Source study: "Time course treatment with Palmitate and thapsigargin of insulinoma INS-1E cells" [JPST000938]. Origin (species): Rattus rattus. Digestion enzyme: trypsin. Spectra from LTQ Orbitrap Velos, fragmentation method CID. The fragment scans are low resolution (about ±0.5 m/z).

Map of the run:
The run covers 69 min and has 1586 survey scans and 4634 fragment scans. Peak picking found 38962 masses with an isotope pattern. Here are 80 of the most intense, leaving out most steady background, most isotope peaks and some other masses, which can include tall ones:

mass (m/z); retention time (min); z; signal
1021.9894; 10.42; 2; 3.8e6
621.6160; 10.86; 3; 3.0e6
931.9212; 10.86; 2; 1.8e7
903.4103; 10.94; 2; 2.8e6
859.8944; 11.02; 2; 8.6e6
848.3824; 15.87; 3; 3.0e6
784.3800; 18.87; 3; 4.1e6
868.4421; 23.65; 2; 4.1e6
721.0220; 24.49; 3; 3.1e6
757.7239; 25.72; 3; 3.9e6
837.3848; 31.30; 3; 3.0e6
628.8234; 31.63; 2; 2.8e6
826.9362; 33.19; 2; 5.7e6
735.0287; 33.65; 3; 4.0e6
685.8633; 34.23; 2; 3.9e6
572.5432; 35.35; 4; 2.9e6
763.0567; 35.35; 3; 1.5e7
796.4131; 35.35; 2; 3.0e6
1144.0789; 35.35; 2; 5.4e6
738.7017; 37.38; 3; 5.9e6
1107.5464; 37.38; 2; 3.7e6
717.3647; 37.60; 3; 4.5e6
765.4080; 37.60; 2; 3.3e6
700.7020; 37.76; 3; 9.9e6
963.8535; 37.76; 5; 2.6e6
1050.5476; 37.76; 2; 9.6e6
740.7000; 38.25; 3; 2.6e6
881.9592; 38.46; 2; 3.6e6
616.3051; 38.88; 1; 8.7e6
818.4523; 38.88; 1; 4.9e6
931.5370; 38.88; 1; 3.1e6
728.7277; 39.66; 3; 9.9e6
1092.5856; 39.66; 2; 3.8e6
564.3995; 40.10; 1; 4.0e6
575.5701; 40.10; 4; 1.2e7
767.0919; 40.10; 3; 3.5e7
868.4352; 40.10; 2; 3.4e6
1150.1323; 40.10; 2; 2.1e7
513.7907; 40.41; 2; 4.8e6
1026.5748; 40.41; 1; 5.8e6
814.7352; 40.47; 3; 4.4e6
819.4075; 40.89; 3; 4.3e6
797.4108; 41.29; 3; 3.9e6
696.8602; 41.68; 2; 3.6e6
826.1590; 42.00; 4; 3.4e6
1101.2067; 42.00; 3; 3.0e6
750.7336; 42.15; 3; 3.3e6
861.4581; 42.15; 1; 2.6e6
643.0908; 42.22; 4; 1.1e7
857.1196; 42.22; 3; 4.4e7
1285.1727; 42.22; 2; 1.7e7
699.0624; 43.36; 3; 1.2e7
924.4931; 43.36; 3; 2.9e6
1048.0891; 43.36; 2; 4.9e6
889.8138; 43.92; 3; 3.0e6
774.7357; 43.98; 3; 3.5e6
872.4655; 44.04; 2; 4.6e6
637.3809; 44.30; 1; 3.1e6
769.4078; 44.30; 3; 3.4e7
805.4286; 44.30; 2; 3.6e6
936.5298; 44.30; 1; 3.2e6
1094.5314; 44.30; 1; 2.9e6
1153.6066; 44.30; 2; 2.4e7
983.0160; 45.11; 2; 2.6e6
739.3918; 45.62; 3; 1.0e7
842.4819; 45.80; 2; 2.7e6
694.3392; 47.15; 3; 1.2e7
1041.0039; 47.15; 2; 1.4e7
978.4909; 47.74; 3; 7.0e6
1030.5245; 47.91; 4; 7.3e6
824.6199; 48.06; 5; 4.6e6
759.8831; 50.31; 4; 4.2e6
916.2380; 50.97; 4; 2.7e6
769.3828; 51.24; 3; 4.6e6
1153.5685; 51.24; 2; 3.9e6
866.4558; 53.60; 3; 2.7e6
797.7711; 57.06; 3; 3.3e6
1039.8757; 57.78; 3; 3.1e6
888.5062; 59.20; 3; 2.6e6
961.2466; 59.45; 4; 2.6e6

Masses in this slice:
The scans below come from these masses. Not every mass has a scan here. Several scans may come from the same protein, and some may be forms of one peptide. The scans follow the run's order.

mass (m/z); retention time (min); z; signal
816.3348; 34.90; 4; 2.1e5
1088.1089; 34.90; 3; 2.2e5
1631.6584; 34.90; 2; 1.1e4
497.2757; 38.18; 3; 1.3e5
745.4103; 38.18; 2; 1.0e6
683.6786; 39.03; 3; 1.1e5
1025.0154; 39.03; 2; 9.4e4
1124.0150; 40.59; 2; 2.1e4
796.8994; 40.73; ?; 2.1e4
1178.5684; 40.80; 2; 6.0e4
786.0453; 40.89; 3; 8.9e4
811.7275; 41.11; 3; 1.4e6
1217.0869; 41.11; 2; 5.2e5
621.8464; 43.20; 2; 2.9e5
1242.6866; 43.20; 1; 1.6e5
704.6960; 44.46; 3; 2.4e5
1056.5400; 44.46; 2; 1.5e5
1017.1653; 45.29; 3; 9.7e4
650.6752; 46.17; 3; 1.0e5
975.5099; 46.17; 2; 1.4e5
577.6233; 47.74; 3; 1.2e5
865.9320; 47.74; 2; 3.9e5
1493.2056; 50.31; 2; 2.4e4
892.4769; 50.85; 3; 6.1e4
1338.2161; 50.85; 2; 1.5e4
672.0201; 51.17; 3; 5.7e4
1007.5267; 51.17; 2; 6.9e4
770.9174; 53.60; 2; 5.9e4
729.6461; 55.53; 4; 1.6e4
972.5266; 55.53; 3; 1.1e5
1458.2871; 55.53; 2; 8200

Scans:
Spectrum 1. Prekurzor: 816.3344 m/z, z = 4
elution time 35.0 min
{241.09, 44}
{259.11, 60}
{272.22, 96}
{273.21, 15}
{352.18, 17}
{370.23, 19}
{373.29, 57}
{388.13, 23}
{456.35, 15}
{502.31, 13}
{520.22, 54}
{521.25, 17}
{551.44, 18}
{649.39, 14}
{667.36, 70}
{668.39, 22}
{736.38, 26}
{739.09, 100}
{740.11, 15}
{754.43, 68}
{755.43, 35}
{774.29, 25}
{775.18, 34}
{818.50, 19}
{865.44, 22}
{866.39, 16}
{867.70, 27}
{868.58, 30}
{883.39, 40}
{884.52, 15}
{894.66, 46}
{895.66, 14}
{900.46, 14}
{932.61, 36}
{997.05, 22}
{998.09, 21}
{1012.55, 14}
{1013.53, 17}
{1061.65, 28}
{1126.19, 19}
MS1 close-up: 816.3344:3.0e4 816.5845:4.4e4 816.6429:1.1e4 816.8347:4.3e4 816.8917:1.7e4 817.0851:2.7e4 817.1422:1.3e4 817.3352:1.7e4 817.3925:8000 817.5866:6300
Candidates, best first:
1. [iTRAQ8plex]-QHC[Carbamidomethyl]TEEEEEEEEEEEEESFM[Oxidation]TPR (prob. 0.99)
From: Protein phosphatase 4, regulatory subunit 2 (Ppp4r2, D4A8H5, Rattus norvegicus)
Explained peaks: 272.22 [y2], 373.29 [y3], 502.31 [y4-H2O], 520.22 [y4], 521.25 [y4 M+1], 649.39 [y5-H2O], 667.36 [y5], 668.39 [y5 M+1], 736.38 [y6-H2O], 739.09 [b9(2+)], 754.43 [y6], 755.43 [y6 M+1], 865.44 [y7-H2O], 867.70 [b11(2+)], 883.39 [y7], 884.52 [y7 M+1], 932.61 [b12(2+)], 997.05 [b13(2+)], 1012.55 [y8], 1061.65 [b14(2+)], 1126.19 [b15(2+)]

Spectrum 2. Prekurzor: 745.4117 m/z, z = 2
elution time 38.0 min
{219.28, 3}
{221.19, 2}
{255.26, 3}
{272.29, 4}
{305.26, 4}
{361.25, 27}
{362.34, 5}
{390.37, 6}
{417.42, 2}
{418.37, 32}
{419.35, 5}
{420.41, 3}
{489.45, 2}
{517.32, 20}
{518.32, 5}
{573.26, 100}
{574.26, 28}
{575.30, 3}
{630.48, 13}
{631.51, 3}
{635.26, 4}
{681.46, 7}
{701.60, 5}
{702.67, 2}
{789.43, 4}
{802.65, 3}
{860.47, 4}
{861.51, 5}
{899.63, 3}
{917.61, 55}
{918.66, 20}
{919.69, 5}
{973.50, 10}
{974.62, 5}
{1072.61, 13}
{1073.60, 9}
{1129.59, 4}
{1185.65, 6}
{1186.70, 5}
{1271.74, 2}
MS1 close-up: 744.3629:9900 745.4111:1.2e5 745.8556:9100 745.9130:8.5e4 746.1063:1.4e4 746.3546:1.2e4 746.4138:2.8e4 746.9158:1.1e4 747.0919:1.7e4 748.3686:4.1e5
Candidates, best first:
1. [iTRAQ8plex]-IVLATDPDADR (prob. 0.99)
From: RCG40012, isoform CRA_a (Pgm2l1, A6I6M0, Rattus norvegicus)
Explained peaks: 272.29 [y2-H2O], 361.25 [y3], 362.34 [y3 M+1], 390.37 [a1], 418.37 [b1], 419.35 [b1 M+1], 489.45 [a2], 517.32 [b2], 518.32 [b2 M+1], 573.26 [y5], 574.26 [y5 M+1], 630.48 [b3], 631.51 [b3 M+1], 701.60 [b4], 702.67 [b4 M+1], 789.43 [y7], 802.65 [b5], 860.47 [y8], 899.63 [b6-H2O], 917.61 [b6], 918.66 [b6 M+1], 973.50 [y9], 974.62 [y9 M+1], 1072.61 [y10], 1073.60 [y10 M+1], 1129.59 [b8]

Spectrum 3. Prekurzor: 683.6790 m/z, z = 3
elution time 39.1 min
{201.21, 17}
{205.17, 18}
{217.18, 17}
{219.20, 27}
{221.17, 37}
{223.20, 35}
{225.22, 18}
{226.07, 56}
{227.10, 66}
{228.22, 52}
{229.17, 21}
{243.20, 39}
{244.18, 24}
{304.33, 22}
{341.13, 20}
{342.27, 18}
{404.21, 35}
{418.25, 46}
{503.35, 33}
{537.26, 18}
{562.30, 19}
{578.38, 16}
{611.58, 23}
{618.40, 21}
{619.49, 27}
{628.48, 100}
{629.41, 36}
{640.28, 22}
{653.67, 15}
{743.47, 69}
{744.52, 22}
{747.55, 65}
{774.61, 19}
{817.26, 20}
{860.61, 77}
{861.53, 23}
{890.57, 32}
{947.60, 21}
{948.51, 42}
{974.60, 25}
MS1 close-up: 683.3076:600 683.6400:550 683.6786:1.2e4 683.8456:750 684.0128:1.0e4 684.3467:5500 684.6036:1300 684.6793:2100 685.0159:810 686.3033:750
Candidates, best first:
1. [iTRAQ8plex]-VVDEINQGM[Oxidation]DPINER (prob. 0.99)
From: Structural maintenance of chromosomes protein 5 (Smc5, A0ABK0LTW9, Rattus norvegicus)
Explained peaks: 304.33 [y2], 418.25 [y3], 503.35 [b2], 618.40 [b3], 628.48 [y5], 629.41 [y5 M+1], 743.47 [y6], 744.52 [y6 M+1], 747.55 [b4], 860.61 [b5], 861.53 [b5 M+1], 890.57 [y7], 947.60 [y8], 974.60 [b6]

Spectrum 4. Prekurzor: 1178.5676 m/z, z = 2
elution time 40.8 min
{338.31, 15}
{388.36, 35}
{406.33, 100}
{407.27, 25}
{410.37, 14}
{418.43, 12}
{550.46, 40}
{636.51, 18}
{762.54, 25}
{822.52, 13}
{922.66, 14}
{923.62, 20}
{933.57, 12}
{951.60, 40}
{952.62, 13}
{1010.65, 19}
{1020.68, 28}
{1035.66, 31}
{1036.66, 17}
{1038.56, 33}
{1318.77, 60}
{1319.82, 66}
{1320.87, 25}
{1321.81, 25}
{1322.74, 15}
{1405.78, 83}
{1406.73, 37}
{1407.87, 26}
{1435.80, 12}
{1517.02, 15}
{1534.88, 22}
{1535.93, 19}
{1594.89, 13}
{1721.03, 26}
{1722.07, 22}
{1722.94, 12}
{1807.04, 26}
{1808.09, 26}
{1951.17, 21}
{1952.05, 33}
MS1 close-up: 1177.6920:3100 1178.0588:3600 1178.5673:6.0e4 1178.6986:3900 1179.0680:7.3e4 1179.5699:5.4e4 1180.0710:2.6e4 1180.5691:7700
Candidates, best first:
1. [iTRAQ8plex]-TTEGEESPGELC[Carbamidomethyl]PDVLYR (prob. 0.99)
From: Protein misato homolog 1 (Msto1, A6J6B0, Rattus norvegicus)
Explained peaks: 338.31 [y2], 406.33 [b1], 407.27 [b1 M+1], 550.46 [y4], 636.51 [b3], 762.54 [y6], 822.52 [b5], 922.66 [y7], 923.62 [a6], 933.57 [b6-H2O], 951.60 [b6], 952.62 [b6 M+1], 1010.65 [a7], 1020.68 [b7-H2O], 1035.66 [y8], 1036.66 [y8 M+1], 1038.56 [b7], 1318.77 [y11], 1321.81 [b10], 1322.74 [b10 M+1], 1405.78 [y12], 1406.73 [y12 M+1], 1534.88 [y13], 1535.93 [y13 M+1], 1594.89 [b12], 1721.03 [y15], 1722.07 [y15 M+1], 1807.04 [b14], 1808.09 [b14 M+1], 1951.17 [y17]

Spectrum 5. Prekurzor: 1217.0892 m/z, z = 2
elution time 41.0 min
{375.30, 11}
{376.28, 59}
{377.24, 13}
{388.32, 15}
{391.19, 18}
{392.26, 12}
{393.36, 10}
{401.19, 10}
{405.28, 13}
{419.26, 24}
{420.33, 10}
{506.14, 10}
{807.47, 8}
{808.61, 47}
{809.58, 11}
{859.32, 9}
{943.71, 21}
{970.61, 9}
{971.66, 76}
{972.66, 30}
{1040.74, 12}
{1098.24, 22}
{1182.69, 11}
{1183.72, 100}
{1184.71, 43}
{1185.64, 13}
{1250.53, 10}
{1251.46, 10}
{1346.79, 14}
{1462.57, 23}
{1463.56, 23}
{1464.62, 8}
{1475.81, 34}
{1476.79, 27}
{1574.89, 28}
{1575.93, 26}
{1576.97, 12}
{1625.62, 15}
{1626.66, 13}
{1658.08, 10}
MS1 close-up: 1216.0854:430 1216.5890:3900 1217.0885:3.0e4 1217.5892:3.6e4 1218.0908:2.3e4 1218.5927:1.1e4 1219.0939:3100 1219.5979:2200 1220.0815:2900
Candidates, best first:
1. [iTRAQ8plex]-AK[iTRAQ8plex]YPDYEVTW[Dioxidation]ADDGY (prob. 0.85)
From: 14 kDa phosphohistidine phosphatase (Phpt1, A6JT83, Rattus norvegicus)
Explained peaks: 376.28 [b1], 377.24 [b1 M+1], 808.61 [b2], 809.58 [b2 M+1], 859.32 [y7], 943.71 [a3], 971.66 [b3], 972.66 [b3 M+1], 1040.74 [a4], 1098.24 [b13(2+)], 1183.72 [b5], 1184.71 [b5 M+1], 1250.53 [y10], 1251.46 [y10 M+1], 1346.79 [b6], 1462.57 [y12], 1463.56 [y12 M+1], 1475.81 [b7], 1476.79 [b7 M+1], 1574.89 [b8], 1575.93 [b8 M+1], 1625.62 [y13], 1626.66 [y13 M+1]

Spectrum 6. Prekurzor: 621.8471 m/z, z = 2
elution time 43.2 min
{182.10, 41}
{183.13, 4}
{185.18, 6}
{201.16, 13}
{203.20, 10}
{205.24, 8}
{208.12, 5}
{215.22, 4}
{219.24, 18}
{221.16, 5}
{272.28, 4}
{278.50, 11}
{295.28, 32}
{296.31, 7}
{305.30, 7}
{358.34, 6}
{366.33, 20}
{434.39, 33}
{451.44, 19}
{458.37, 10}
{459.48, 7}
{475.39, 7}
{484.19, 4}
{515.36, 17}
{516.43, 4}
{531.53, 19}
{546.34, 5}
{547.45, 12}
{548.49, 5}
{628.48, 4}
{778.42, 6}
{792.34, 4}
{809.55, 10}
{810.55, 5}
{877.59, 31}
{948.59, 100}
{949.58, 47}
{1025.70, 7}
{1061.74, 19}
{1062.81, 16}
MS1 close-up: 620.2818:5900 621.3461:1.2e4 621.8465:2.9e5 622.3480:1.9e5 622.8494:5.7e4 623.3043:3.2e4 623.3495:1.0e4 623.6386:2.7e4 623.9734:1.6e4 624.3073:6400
Candidates, best first:
1. [iTRAQ8plex]-ELGSSVALY (prob. 0.99)
From: Heat shock protein 75 kDa, mitochondrial (Trap1, Q5XHZ0, Rattus norvegicus)
Explained peaks: 182.10 [y1], 295.28 [y2], 366.33 [y3], 434.39 [b1], 547.45 [b2], 548.49 [b2 M+1], 778.42 [b5], 809.55 [y8], 810.55 [y8 M+1], 877.59 [b6], 948.59 [b7], 949.58 [b7 M+1], 1061.74 [b8], 1062.81 [b8 M+1]

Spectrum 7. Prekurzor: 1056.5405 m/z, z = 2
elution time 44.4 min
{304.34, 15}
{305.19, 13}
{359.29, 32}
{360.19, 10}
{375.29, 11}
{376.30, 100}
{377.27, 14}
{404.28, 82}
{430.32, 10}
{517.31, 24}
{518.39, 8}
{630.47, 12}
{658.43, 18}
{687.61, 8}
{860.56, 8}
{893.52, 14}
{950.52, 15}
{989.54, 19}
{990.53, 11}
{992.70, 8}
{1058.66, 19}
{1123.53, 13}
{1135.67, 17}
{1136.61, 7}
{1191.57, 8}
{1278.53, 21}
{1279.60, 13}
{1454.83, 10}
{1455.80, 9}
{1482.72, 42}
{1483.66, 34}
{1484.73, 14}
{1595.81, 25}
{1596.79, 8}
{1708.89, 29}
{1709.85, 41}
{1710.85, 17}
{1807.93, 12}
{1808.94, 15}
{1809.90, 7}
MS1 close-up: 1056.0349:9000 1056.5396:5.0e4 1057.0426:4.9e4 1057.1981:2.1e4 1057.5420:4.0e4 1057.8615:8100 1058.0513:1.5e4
Candidates, best first:
1. [iTRAQ8plex]-VLLGFSSDESDVEASPR (prob. 0.99)
From: Inner nuclear membrane protein Man1 (Lemd3, A0A8I6GK62, Rattus norvegicus)
Explained peaks: 359.29 [y3], 360.19 [y3 M+1], 376.30 [a1], 404.28 [b1], 430.32 [y4], 517.31 [b2], 518.39 [b2 M+1], 630.47 [b3], 658.43 [y6], 687.61 [b4], 860.56 [y8], 989.54 [y9], 990.53 [y9 M+1], 1191.57 [y11], 1278.53 [y12], 1279.60 [y12 M+1], 1454.83 [b11], 1455.80 [b11 M+1], 1482.72 [y14], 1483.66 [y14 M+1], 1595.81 [y15], 1596.79 [y15 M+1], 1708.89 [y16]

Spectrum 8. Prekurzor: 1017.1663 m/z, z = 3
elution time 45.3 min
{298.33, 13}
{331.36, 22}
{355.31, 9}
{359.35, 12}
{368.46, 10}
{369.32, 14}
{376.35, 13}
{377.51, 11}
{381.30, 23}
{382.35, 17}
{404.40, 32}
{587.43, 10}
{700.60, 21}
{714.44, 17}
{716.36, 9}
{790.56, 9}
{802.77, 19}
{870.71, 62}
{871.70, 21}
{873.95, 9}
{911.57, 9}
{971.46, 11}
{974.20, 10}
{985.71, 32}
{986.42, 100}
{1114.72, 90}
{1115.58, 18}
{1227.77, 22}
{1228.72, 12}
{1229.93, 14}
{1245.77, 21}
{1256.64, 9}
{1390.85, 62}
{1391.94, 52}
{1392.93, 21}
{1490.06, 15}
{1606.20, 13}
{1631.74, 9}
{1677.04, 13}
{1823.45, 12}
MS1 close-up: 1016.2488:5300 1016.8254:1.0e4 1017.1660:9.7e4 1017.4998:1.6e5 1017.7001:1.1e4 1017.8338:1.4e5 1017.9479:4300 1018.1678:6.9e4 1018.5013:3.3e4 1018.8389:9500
Candidates, best first:
1. [iTRAQ8plex]-VVNDDC[Carbamidomethyl]THEADVYIEN[Deamidated]GIIQQVGR (prob. 0.95)
From: Dihydropyrimidinase-related protein 5 (Dpysl5, Q9JHU0, Rattus norvegicus)
Explained peaks: 331.36 [y3], 376.35 [a1], 404.40 [b1], 587.43 [y5], 700.60 [y6], 714.44 [b10-H2O(2+) or b4-H2O], 870.71 [y8], 871.70 [y8 M+1], 971.46 [y17(2+)], 985.71 [y9], 1114.72 [y10], 1115.58 [y10 M+1], 1227.77 [y11], 1245.77 [b8], 1390.85 [y12], 1391.94 [y12 M+1], 1490.06 [y13]

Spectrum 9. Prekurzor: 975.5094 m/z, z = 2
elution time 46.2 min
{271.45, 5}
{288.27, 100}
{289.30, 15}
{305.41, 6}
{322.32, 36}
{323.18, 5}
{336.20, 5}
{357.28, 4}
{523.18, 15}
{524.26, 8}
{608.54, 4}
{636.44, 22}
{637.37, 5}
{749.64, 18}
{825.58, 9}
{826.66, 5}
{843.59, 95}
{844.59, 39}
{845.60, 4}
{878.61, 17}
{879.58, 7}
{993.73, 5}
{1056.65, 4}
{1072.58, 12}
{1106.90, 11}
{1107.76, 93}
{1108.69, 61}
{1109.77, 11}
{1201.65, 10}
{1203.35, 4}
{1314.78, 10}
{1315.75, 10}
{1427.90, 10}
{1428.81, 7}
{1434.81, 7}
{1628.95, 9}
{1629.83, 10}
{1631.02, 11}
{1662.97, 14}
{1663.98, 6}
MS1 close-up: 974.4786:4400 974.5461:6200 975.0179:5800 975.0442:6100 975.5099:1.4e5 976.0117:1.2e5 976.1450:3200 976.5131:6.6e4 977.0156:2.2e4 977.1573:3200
Candidates, best first:
1. [iTRAQ8plex]-W[Dioxidation]ILENDPTELDLR (prob. 0.90)
From: E3 ubiquitin-protein ligase NEDD4 (Nedd4, Q62940, Rattus norvegicus)
Explained peaks: 288.27 [y2], 608.54 [a2], 636.44 [b2], 637.37 [b2 M+1], 749.64 [b3], 825.58 [y7-H2O], 826.66 [y7-H2O M+1], 843.59 [y7], 844.59 [y7 M+1], 878.61 [b4], 879.58 [b4 M+1], 1072.58 [y9], 1107.76 [b6], 1108.69 [b6 M+1], 1201.65 [y10], 1314.78 [y11], 1315.75 [y11 M+1], 1427.90 [y12], 1428.81 [y12 M+1], 1434.81 [b9], 1662.97 [b11], 1663.98 [b11 M+1]

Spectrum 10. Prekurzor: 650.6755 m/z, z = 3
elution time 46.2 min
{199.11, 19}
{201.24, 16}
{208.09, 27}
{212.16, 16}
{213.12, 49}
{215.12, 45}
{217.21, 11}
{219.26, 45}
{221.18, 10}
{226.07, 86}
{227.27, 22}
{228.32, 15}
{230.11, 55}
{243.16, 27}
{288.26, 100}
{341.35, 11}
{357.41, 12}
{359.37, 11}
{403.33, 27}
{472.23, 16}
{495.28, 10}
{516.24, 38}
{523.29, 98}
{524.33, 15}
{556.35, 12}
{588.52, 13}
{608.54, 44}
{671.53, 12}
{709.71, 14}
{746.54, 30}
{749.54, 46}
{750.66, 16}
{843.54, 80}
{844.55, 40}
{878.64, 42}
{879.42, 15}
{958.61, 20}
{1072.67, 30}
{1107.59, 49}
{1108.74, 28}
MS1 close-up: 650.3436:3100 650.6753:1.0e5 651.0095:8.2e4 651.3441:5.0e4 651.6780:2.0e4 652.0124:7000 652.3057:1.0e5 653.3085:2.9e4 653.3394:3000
Same neutral mass as scan 9, at another charge and at about the same time. The peaks in common include that scan's b3, b4, b6, y2, y7 and y9.
Candidates, best first:
1. [iTRAQ8plex]-W[Dioxidation]ILENDPTELDLR (prob. 0.90)
From: E3 ubiquitin-protein ligase NEDD4 (Nedd4, Q62940, Rattus norvegicus)
Explained peaks: 288.26 [y2], 403.33 [y3], 495.28 [a1], 516.24 [y4], 523.29 [b1], 524.33 [b1 M+1], 608.54 [a2], 746.54 [y6], 749.54 [b3], 750.66 [b3 M+1], 843.54 [y7], 844.55 [y7 M+1], 878.64 [b4], 958.61 [y8], 1072.67 [y9], 1107.59 [b6], 1108.74 [b6 M+1]

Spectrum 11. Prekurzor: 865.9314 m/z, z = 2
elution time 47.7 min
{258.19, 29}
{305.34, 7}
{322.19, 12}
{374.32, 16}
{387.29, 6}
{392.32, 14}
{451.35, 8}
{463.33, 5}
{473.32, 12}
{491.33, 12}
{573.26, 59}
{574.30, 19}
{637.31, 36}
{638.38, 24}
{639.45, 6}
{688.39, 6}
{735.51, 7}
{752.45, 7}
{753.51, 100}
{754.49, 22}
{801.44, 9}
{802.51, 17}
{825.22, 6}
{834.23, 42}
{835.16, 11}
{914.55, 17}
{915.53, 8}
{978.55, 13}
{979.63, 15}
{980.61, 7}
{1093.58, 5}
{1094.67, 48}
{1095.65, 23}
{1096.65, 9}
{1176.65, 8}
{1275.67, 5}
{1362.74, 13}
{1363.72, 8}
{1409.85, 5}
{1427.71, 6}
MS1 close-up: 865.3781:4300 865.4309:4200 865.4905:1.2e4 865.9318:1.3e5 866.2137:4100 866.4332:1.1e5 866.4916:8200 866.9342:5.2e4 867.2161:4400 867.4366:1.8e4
Candidates, best first:
1. [iTRAQ8plex]-SVFDILDGEEM[Oxidation]R (prob. 0.99)
From: Cap-specific mRNA (nucleoside-2'-O-)-methyltransferase 1 (Cmtr1, Q5U2Z5, Rattus norvegicus)
Explained peaks: 322.19 [y2], 392.32 [b1], 451.35 [y3], 463.33 [a2], 473.32 [b2-H2O], 491.33 [b2], 637.31 [y5], 735.51 [b4-H2O], 752.45 [y6], 753.51 [b4], 754.49 [b4 M+1], 978.55 [y8], 979.63 [b6], 980.61 [b6 M+1], 1093.58 [y9], 1094.67 [b7], 1095.65 [b7 M+1], 1409.85 [b10]

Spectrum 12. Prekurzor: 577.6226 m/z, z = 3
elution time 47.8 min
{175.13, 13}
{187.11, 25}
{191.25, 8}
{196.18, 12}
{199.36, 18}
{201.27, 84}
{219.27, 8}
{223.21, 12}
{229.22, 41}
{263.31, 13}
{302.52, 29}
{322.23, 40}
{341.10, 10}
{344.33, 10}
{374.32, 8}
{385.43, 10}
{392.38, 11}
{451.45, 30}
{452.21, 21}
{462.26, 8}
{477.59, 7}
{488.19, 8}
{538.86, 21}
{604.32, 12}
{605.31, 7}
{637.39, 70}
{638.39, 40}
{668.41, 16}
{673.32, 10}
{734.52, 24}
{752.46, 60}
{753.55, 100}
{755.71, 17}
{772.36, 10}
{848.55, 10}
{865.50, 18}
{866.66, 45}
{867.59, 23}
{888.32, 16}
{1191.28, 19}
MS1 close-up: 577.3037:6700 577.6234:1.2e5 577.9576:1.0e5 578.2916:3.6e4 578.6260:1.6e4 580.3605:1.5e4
Same neutral mass as scan 11, at another charge and at about the same time. The peaks in common include that scan's b1, b4, y2, y3, y5 and y6.
Candidates, best first:
1. [iTRAQ8plex]-SVFDILDGEEM[Oxidation]R (prob. 0.99)
From: Cap-specific mRNA (nucleoside-2'-O-)-methyltransferase 1 (Cmtr1, Q5U2Z5, Rattus norvegicus)
Explained peaks: 175.13 [y1], 322.23 [y2], 392.38 [b1], 451.45 [y3], 637.39 [y5], 752.46 [y6], 753.55 [b4], 848.55 [b5-H2O or y7-NH3], 865.50 [y7], 866.66 [b5], 867.59 [b5 M+1]

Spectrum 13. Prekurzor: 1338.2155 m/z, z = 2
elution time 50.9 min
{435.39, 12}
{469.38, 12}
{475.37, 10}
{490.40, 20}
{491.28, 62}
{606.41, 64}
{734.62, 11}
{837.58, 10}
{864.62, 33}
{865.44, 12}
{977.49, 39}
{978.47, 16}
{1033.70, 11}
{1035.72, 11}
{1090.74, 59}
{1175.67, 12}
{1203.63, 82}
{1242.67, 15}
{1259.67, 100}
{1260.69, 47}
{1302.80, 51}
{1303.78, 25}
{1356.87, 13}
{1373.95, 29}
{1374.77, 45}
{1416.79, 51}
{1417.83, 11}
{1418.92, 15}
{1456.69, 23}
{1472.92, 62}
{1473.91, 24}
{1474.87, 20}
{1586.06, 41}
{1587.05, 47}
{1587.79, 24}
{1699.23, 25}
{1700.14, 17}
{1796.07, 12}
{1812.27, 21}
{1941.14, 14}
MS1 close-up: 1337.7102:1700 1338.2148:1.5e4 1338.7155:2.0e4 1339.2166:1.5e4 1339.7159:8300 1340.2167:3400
Candidates, best first:
1. [iTRAQ8plex]-GEDEELLIVNPENNALALVYR (prob. 0.99)
From: Prolyl 3-hydroxylase OGFOD1 (Ogfod1, A0ABK0M6J4, Rattus norvegicus)
Explained peaks: 491.28 [b2], 606.41 [b3], 734.62 [y6], 864.62 [b5], 865.44 [b5 M+1], 977.49 [b6], 978.47 [b6 M+1], 1033.70 [y9], 1035.72 [y18(2+)], 1090.74 [b7], 1175.67 [a8], 1203.63 [b8], 1242.67 [y11-NH3], 1259.67 [y11], 1260.69 [y11 M+1], 1302.80 [b9], 1303.78 [b9 M+1], 1356.87 [y12-NH3], 1373.95 [y12], 1416.79 [b10], 1417.83 [b10 M+1], 1472.92 [y13], 1473.91 [y13 M+1], 1586.06 [y14], 1587.05 [y14 M+1], 1699.23 [y15], 1700.14 [y15 M+1], 1812.27 [y16], 1941.14 [y17]

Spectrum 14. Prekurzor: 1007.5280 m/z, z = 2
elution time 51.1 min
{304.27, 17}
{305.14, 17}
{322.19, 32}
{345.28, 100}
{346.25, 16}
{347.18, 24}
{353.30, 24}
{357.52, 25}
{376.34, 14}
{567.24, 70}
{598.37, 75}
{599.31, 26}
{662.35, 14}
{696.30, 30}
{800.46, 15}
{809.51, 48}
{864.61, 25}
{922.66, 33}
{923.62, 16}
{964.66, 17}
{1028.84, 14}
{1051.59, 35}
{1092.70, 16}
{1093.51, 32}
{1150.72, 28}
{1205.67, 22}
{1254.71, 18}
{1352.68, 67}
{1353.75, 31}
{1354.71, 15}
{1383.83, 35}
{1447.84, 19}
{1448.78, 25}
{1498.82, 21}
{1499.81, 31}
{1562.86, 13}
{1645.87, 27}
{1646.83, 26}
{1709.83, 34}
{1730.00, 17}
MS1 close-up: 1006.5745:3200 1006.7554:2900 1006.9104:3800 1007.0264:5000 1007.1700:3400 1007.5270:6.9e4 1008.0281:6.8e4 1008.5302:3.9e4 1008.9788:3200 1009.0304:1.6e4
Candidates, best first:
1. [iTRAQ8plex]-FDEILEVSDGIM[Oxidation]VAR (prob. 0.99)
From: Pyruvate kinase PKLR (Pklr, P12928, Rattus norvegicus)
Explained peaks: 345.28 [y3], 567.24 [b2], 662.35 [y6], 696.30 [b3], 809.51 [b4], 864.61 [y8], 922.66 [b5], 923.62 [b5 M+1], 1051.59 [b6], 1092.70 [y10], 1150.72 [b7], 1205.67 [y11], 1352.68 [b9], 1353.75 [b9 M+1], 1447.84 [y13], 1562.86 [y14]

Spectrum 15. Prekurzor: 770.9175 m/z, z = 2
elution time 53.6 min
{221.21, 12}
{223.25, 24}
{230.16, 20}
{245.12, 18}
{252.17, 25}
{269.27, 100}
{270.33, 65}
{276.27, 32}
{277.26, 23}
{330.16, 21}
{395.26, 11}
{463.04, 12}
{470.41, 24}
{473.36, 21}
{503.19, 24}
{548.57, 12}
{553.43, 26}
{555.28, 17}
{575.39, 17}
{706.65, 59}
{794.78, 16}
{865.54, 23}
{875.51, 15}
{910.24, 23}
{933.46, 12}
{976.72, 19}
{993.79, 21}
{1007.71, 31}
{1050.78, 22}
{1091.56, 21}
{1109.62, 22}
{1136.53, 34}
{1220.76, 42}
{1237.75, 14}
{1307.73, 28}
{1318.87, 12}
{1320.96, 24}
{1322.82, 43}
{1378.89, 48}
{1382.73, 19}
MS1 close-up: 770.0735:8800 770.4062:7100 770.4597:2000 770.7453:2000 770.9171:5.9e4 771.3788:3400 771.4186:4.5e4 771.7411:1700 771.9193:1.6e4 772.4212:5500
Candidates, best first: not identified

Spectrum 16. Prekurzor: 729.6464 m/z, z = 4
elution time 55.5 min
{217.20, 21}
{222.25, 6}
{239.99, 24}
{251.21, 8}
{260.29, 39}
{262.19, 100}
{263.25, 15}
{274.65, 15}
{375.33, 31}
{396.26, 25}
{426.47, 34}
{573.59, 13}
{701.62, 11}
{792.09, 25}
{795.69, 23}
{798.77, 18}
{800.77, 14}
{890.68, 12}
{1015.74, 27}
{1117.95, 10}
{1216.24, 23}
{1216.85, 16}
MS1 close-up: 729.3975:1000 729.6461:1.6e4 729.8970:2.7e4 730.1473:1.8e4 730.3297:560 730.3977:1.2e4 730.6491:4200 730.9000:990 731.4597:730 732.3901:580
Candidates, best first:
1. [iTRAQ8plex]-NQVEDLLVTLEQSGADTPQVVLSR (prob. 0.90)
From: Nicastrin (Ncstn, Q8CGU6, Rattus norvegicus)
Explained peaks: 262.19 [y2], 274.65 [b2(2+)], 375.33 [y3], 573.59 [y5], 701.62 [y6], 798.77 [y7], 800.77 [y15(2+)], 890.68 [b5]

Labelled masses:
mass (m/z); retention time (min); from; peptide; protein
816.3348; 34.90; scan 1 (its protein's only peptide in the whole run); [iTRAQ8plex]-QHC[Carbamidomethyl]TEEEEEEEEEEEEESFM[Oxidation]TPR; Ppp4r2 (rests on one peptide)
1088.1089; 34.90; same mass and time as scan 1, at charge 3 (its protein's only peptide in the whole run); [iTRAQ8plex]-QHC[Carbamidomethyl]TEEEEEEEEEEEEESFM[Oxidation]TPR; Ppp4r2 (rests on one peptide)
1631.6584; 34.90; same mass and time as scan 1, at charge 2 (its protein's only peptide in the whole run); [iTRAQ8plex]-QHC[Carbamidomethyl]TEEEEEEEEEEEEESFM[Oxidation]TPR; Ppp4r2 (rests on one peptide)
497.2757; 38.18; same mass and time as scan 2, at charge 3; [iTRAQ8plex]-IVLATDPDADR; Pgm2l1
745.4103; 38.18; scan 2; [iTRAQ8plex]-IVLATDPDADR; Pgm2l1
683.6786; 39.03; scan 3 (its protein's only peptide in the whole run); [iTRAQ8plex]-VVDEINQGM[Oxidation]DPINER; Smc5 (rests on one peptide)
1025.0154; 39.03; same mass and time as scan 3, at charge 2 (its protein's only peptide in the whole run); [iTRAQ8plex]-VVDEINQGM[Oxidation]DPINER; Smc5 (rests on one peptide)
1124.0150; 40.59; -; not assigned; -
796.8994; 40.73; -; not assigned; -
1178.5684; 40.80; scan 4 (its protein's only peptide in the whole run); [iTRAQ8plex]-TTEGEESPGELC[Carbamidomethyl]PDVLYR; Msto1 (rests on one peptide)
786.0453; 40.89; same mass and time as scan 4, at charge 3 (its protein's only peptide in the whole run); [iTRAQ8plex]-TTEGEESPGELC[Carbamidomethyl]PDVLYR; Msto1 (rests on one peptide)
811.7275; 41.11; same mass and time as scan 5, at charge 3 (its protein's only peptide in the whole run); [iTRAQ8plex]-AK[iTRAQ8plex]YPDYEVTW[Dioxidation]ADDGY; Phpt1 (rests on one peptide)
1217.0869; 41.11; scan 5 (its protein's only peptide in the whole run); [iTRAQ8plex]-AK[iTRAQ8plex]YPDYEVTW[Dioxidation]ADDGY; Phpt1 (rests on one peptide)
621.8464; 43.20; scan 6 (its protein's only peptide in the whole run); [iTRAQ8plex]-ELGSSVALY; Trap1 (rests on one peptide)
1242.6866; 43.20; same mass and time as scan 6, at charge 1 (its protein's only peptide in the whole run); [iTRAQ8plex]-ELGSSVALY; Trap1 (rests on one peptide)
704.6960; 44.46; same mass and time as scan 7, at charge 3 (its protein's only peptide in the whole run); [iTRAQ8plex]-VLLGFSSDESDVEASPR; Lemd3 (rests on one peptide)
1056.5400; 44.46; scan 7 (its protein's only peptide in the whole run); [iTRAQ8plex]-VLLGFSSDESDVEASPR; Lemd3 (rests on one peptide)
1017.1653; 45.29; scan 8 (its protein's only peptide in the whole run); [iTRAQ8plex]-VVNDDC[Carbamidomethyl]THEADVYIEN[Deamidated]GIIQQVGR; Dpysl5 (rests on one peptide)
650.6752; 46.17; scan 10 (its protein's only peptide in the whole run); [iTRAQ8plex]-W[Dioxidation]ILENDPTELDLR; Nedd4 (rests on one peptide)
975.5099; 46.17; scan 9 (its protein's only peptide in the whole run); [iTRAQ8plex]-W[Dioxidation]ILENDPTELDLR; Nedd4 (rests on one peptide)
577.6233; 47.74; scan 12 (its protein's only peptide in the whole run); [iTRAQ8plex]-SVFDILDGEEM[Oxidation]R; Cmtr1 (rests on one peptide)
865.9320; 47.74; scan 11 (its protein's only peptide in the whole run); [iTRAQ8plex]-SVFDILDGEEM[Oxidation]R; Cmtr1 (rests on one peptide)
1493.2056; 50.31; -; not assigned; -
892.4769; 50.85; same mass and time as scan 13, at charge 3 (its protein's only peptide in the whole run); [iTRAQ8plex]-GEDEELLIVNPENNALALVYR; Ogfod1 (rests on one peptide)
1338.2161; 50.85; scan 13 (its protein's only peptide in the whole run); [iTRAQ8plex]-GEDEELLIVNPENNALALVYR; Ogfod1 (rests on one peptide)
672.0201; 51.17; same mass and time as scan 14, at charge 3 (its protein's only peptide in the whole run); [iTRAQ8plex]-FDEILEVSDGIM[Oxidation]VAR; Pklr (rests on one peptide)
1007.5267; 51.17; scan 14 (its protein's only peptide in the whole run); [iTRAQ8plex]-FDEILEVSDGIM[Oxidation]VAR; Pklr (rests on one peptide)
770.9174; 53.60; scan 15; not assigned; -
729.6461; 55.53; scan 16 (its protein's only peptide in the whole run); [iTRAQ8plex]-NQVEDLLVTLEQSGADTPQVVLSR; Ncstn (rests on one peptide)
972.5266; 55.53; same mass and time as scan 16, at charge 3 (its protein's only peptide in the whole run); [iTRAQ8plex]-NQVEDLLVTLEQSGADTPQVVLSR; Ncstn (rests on one peptide)
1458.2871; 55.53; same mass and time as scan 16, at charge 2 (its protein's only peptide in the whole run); [iTRAQ8plex]-NQVEDLLVTLEQSGADTPQVVLSR; Ncstn (rests on one peptide)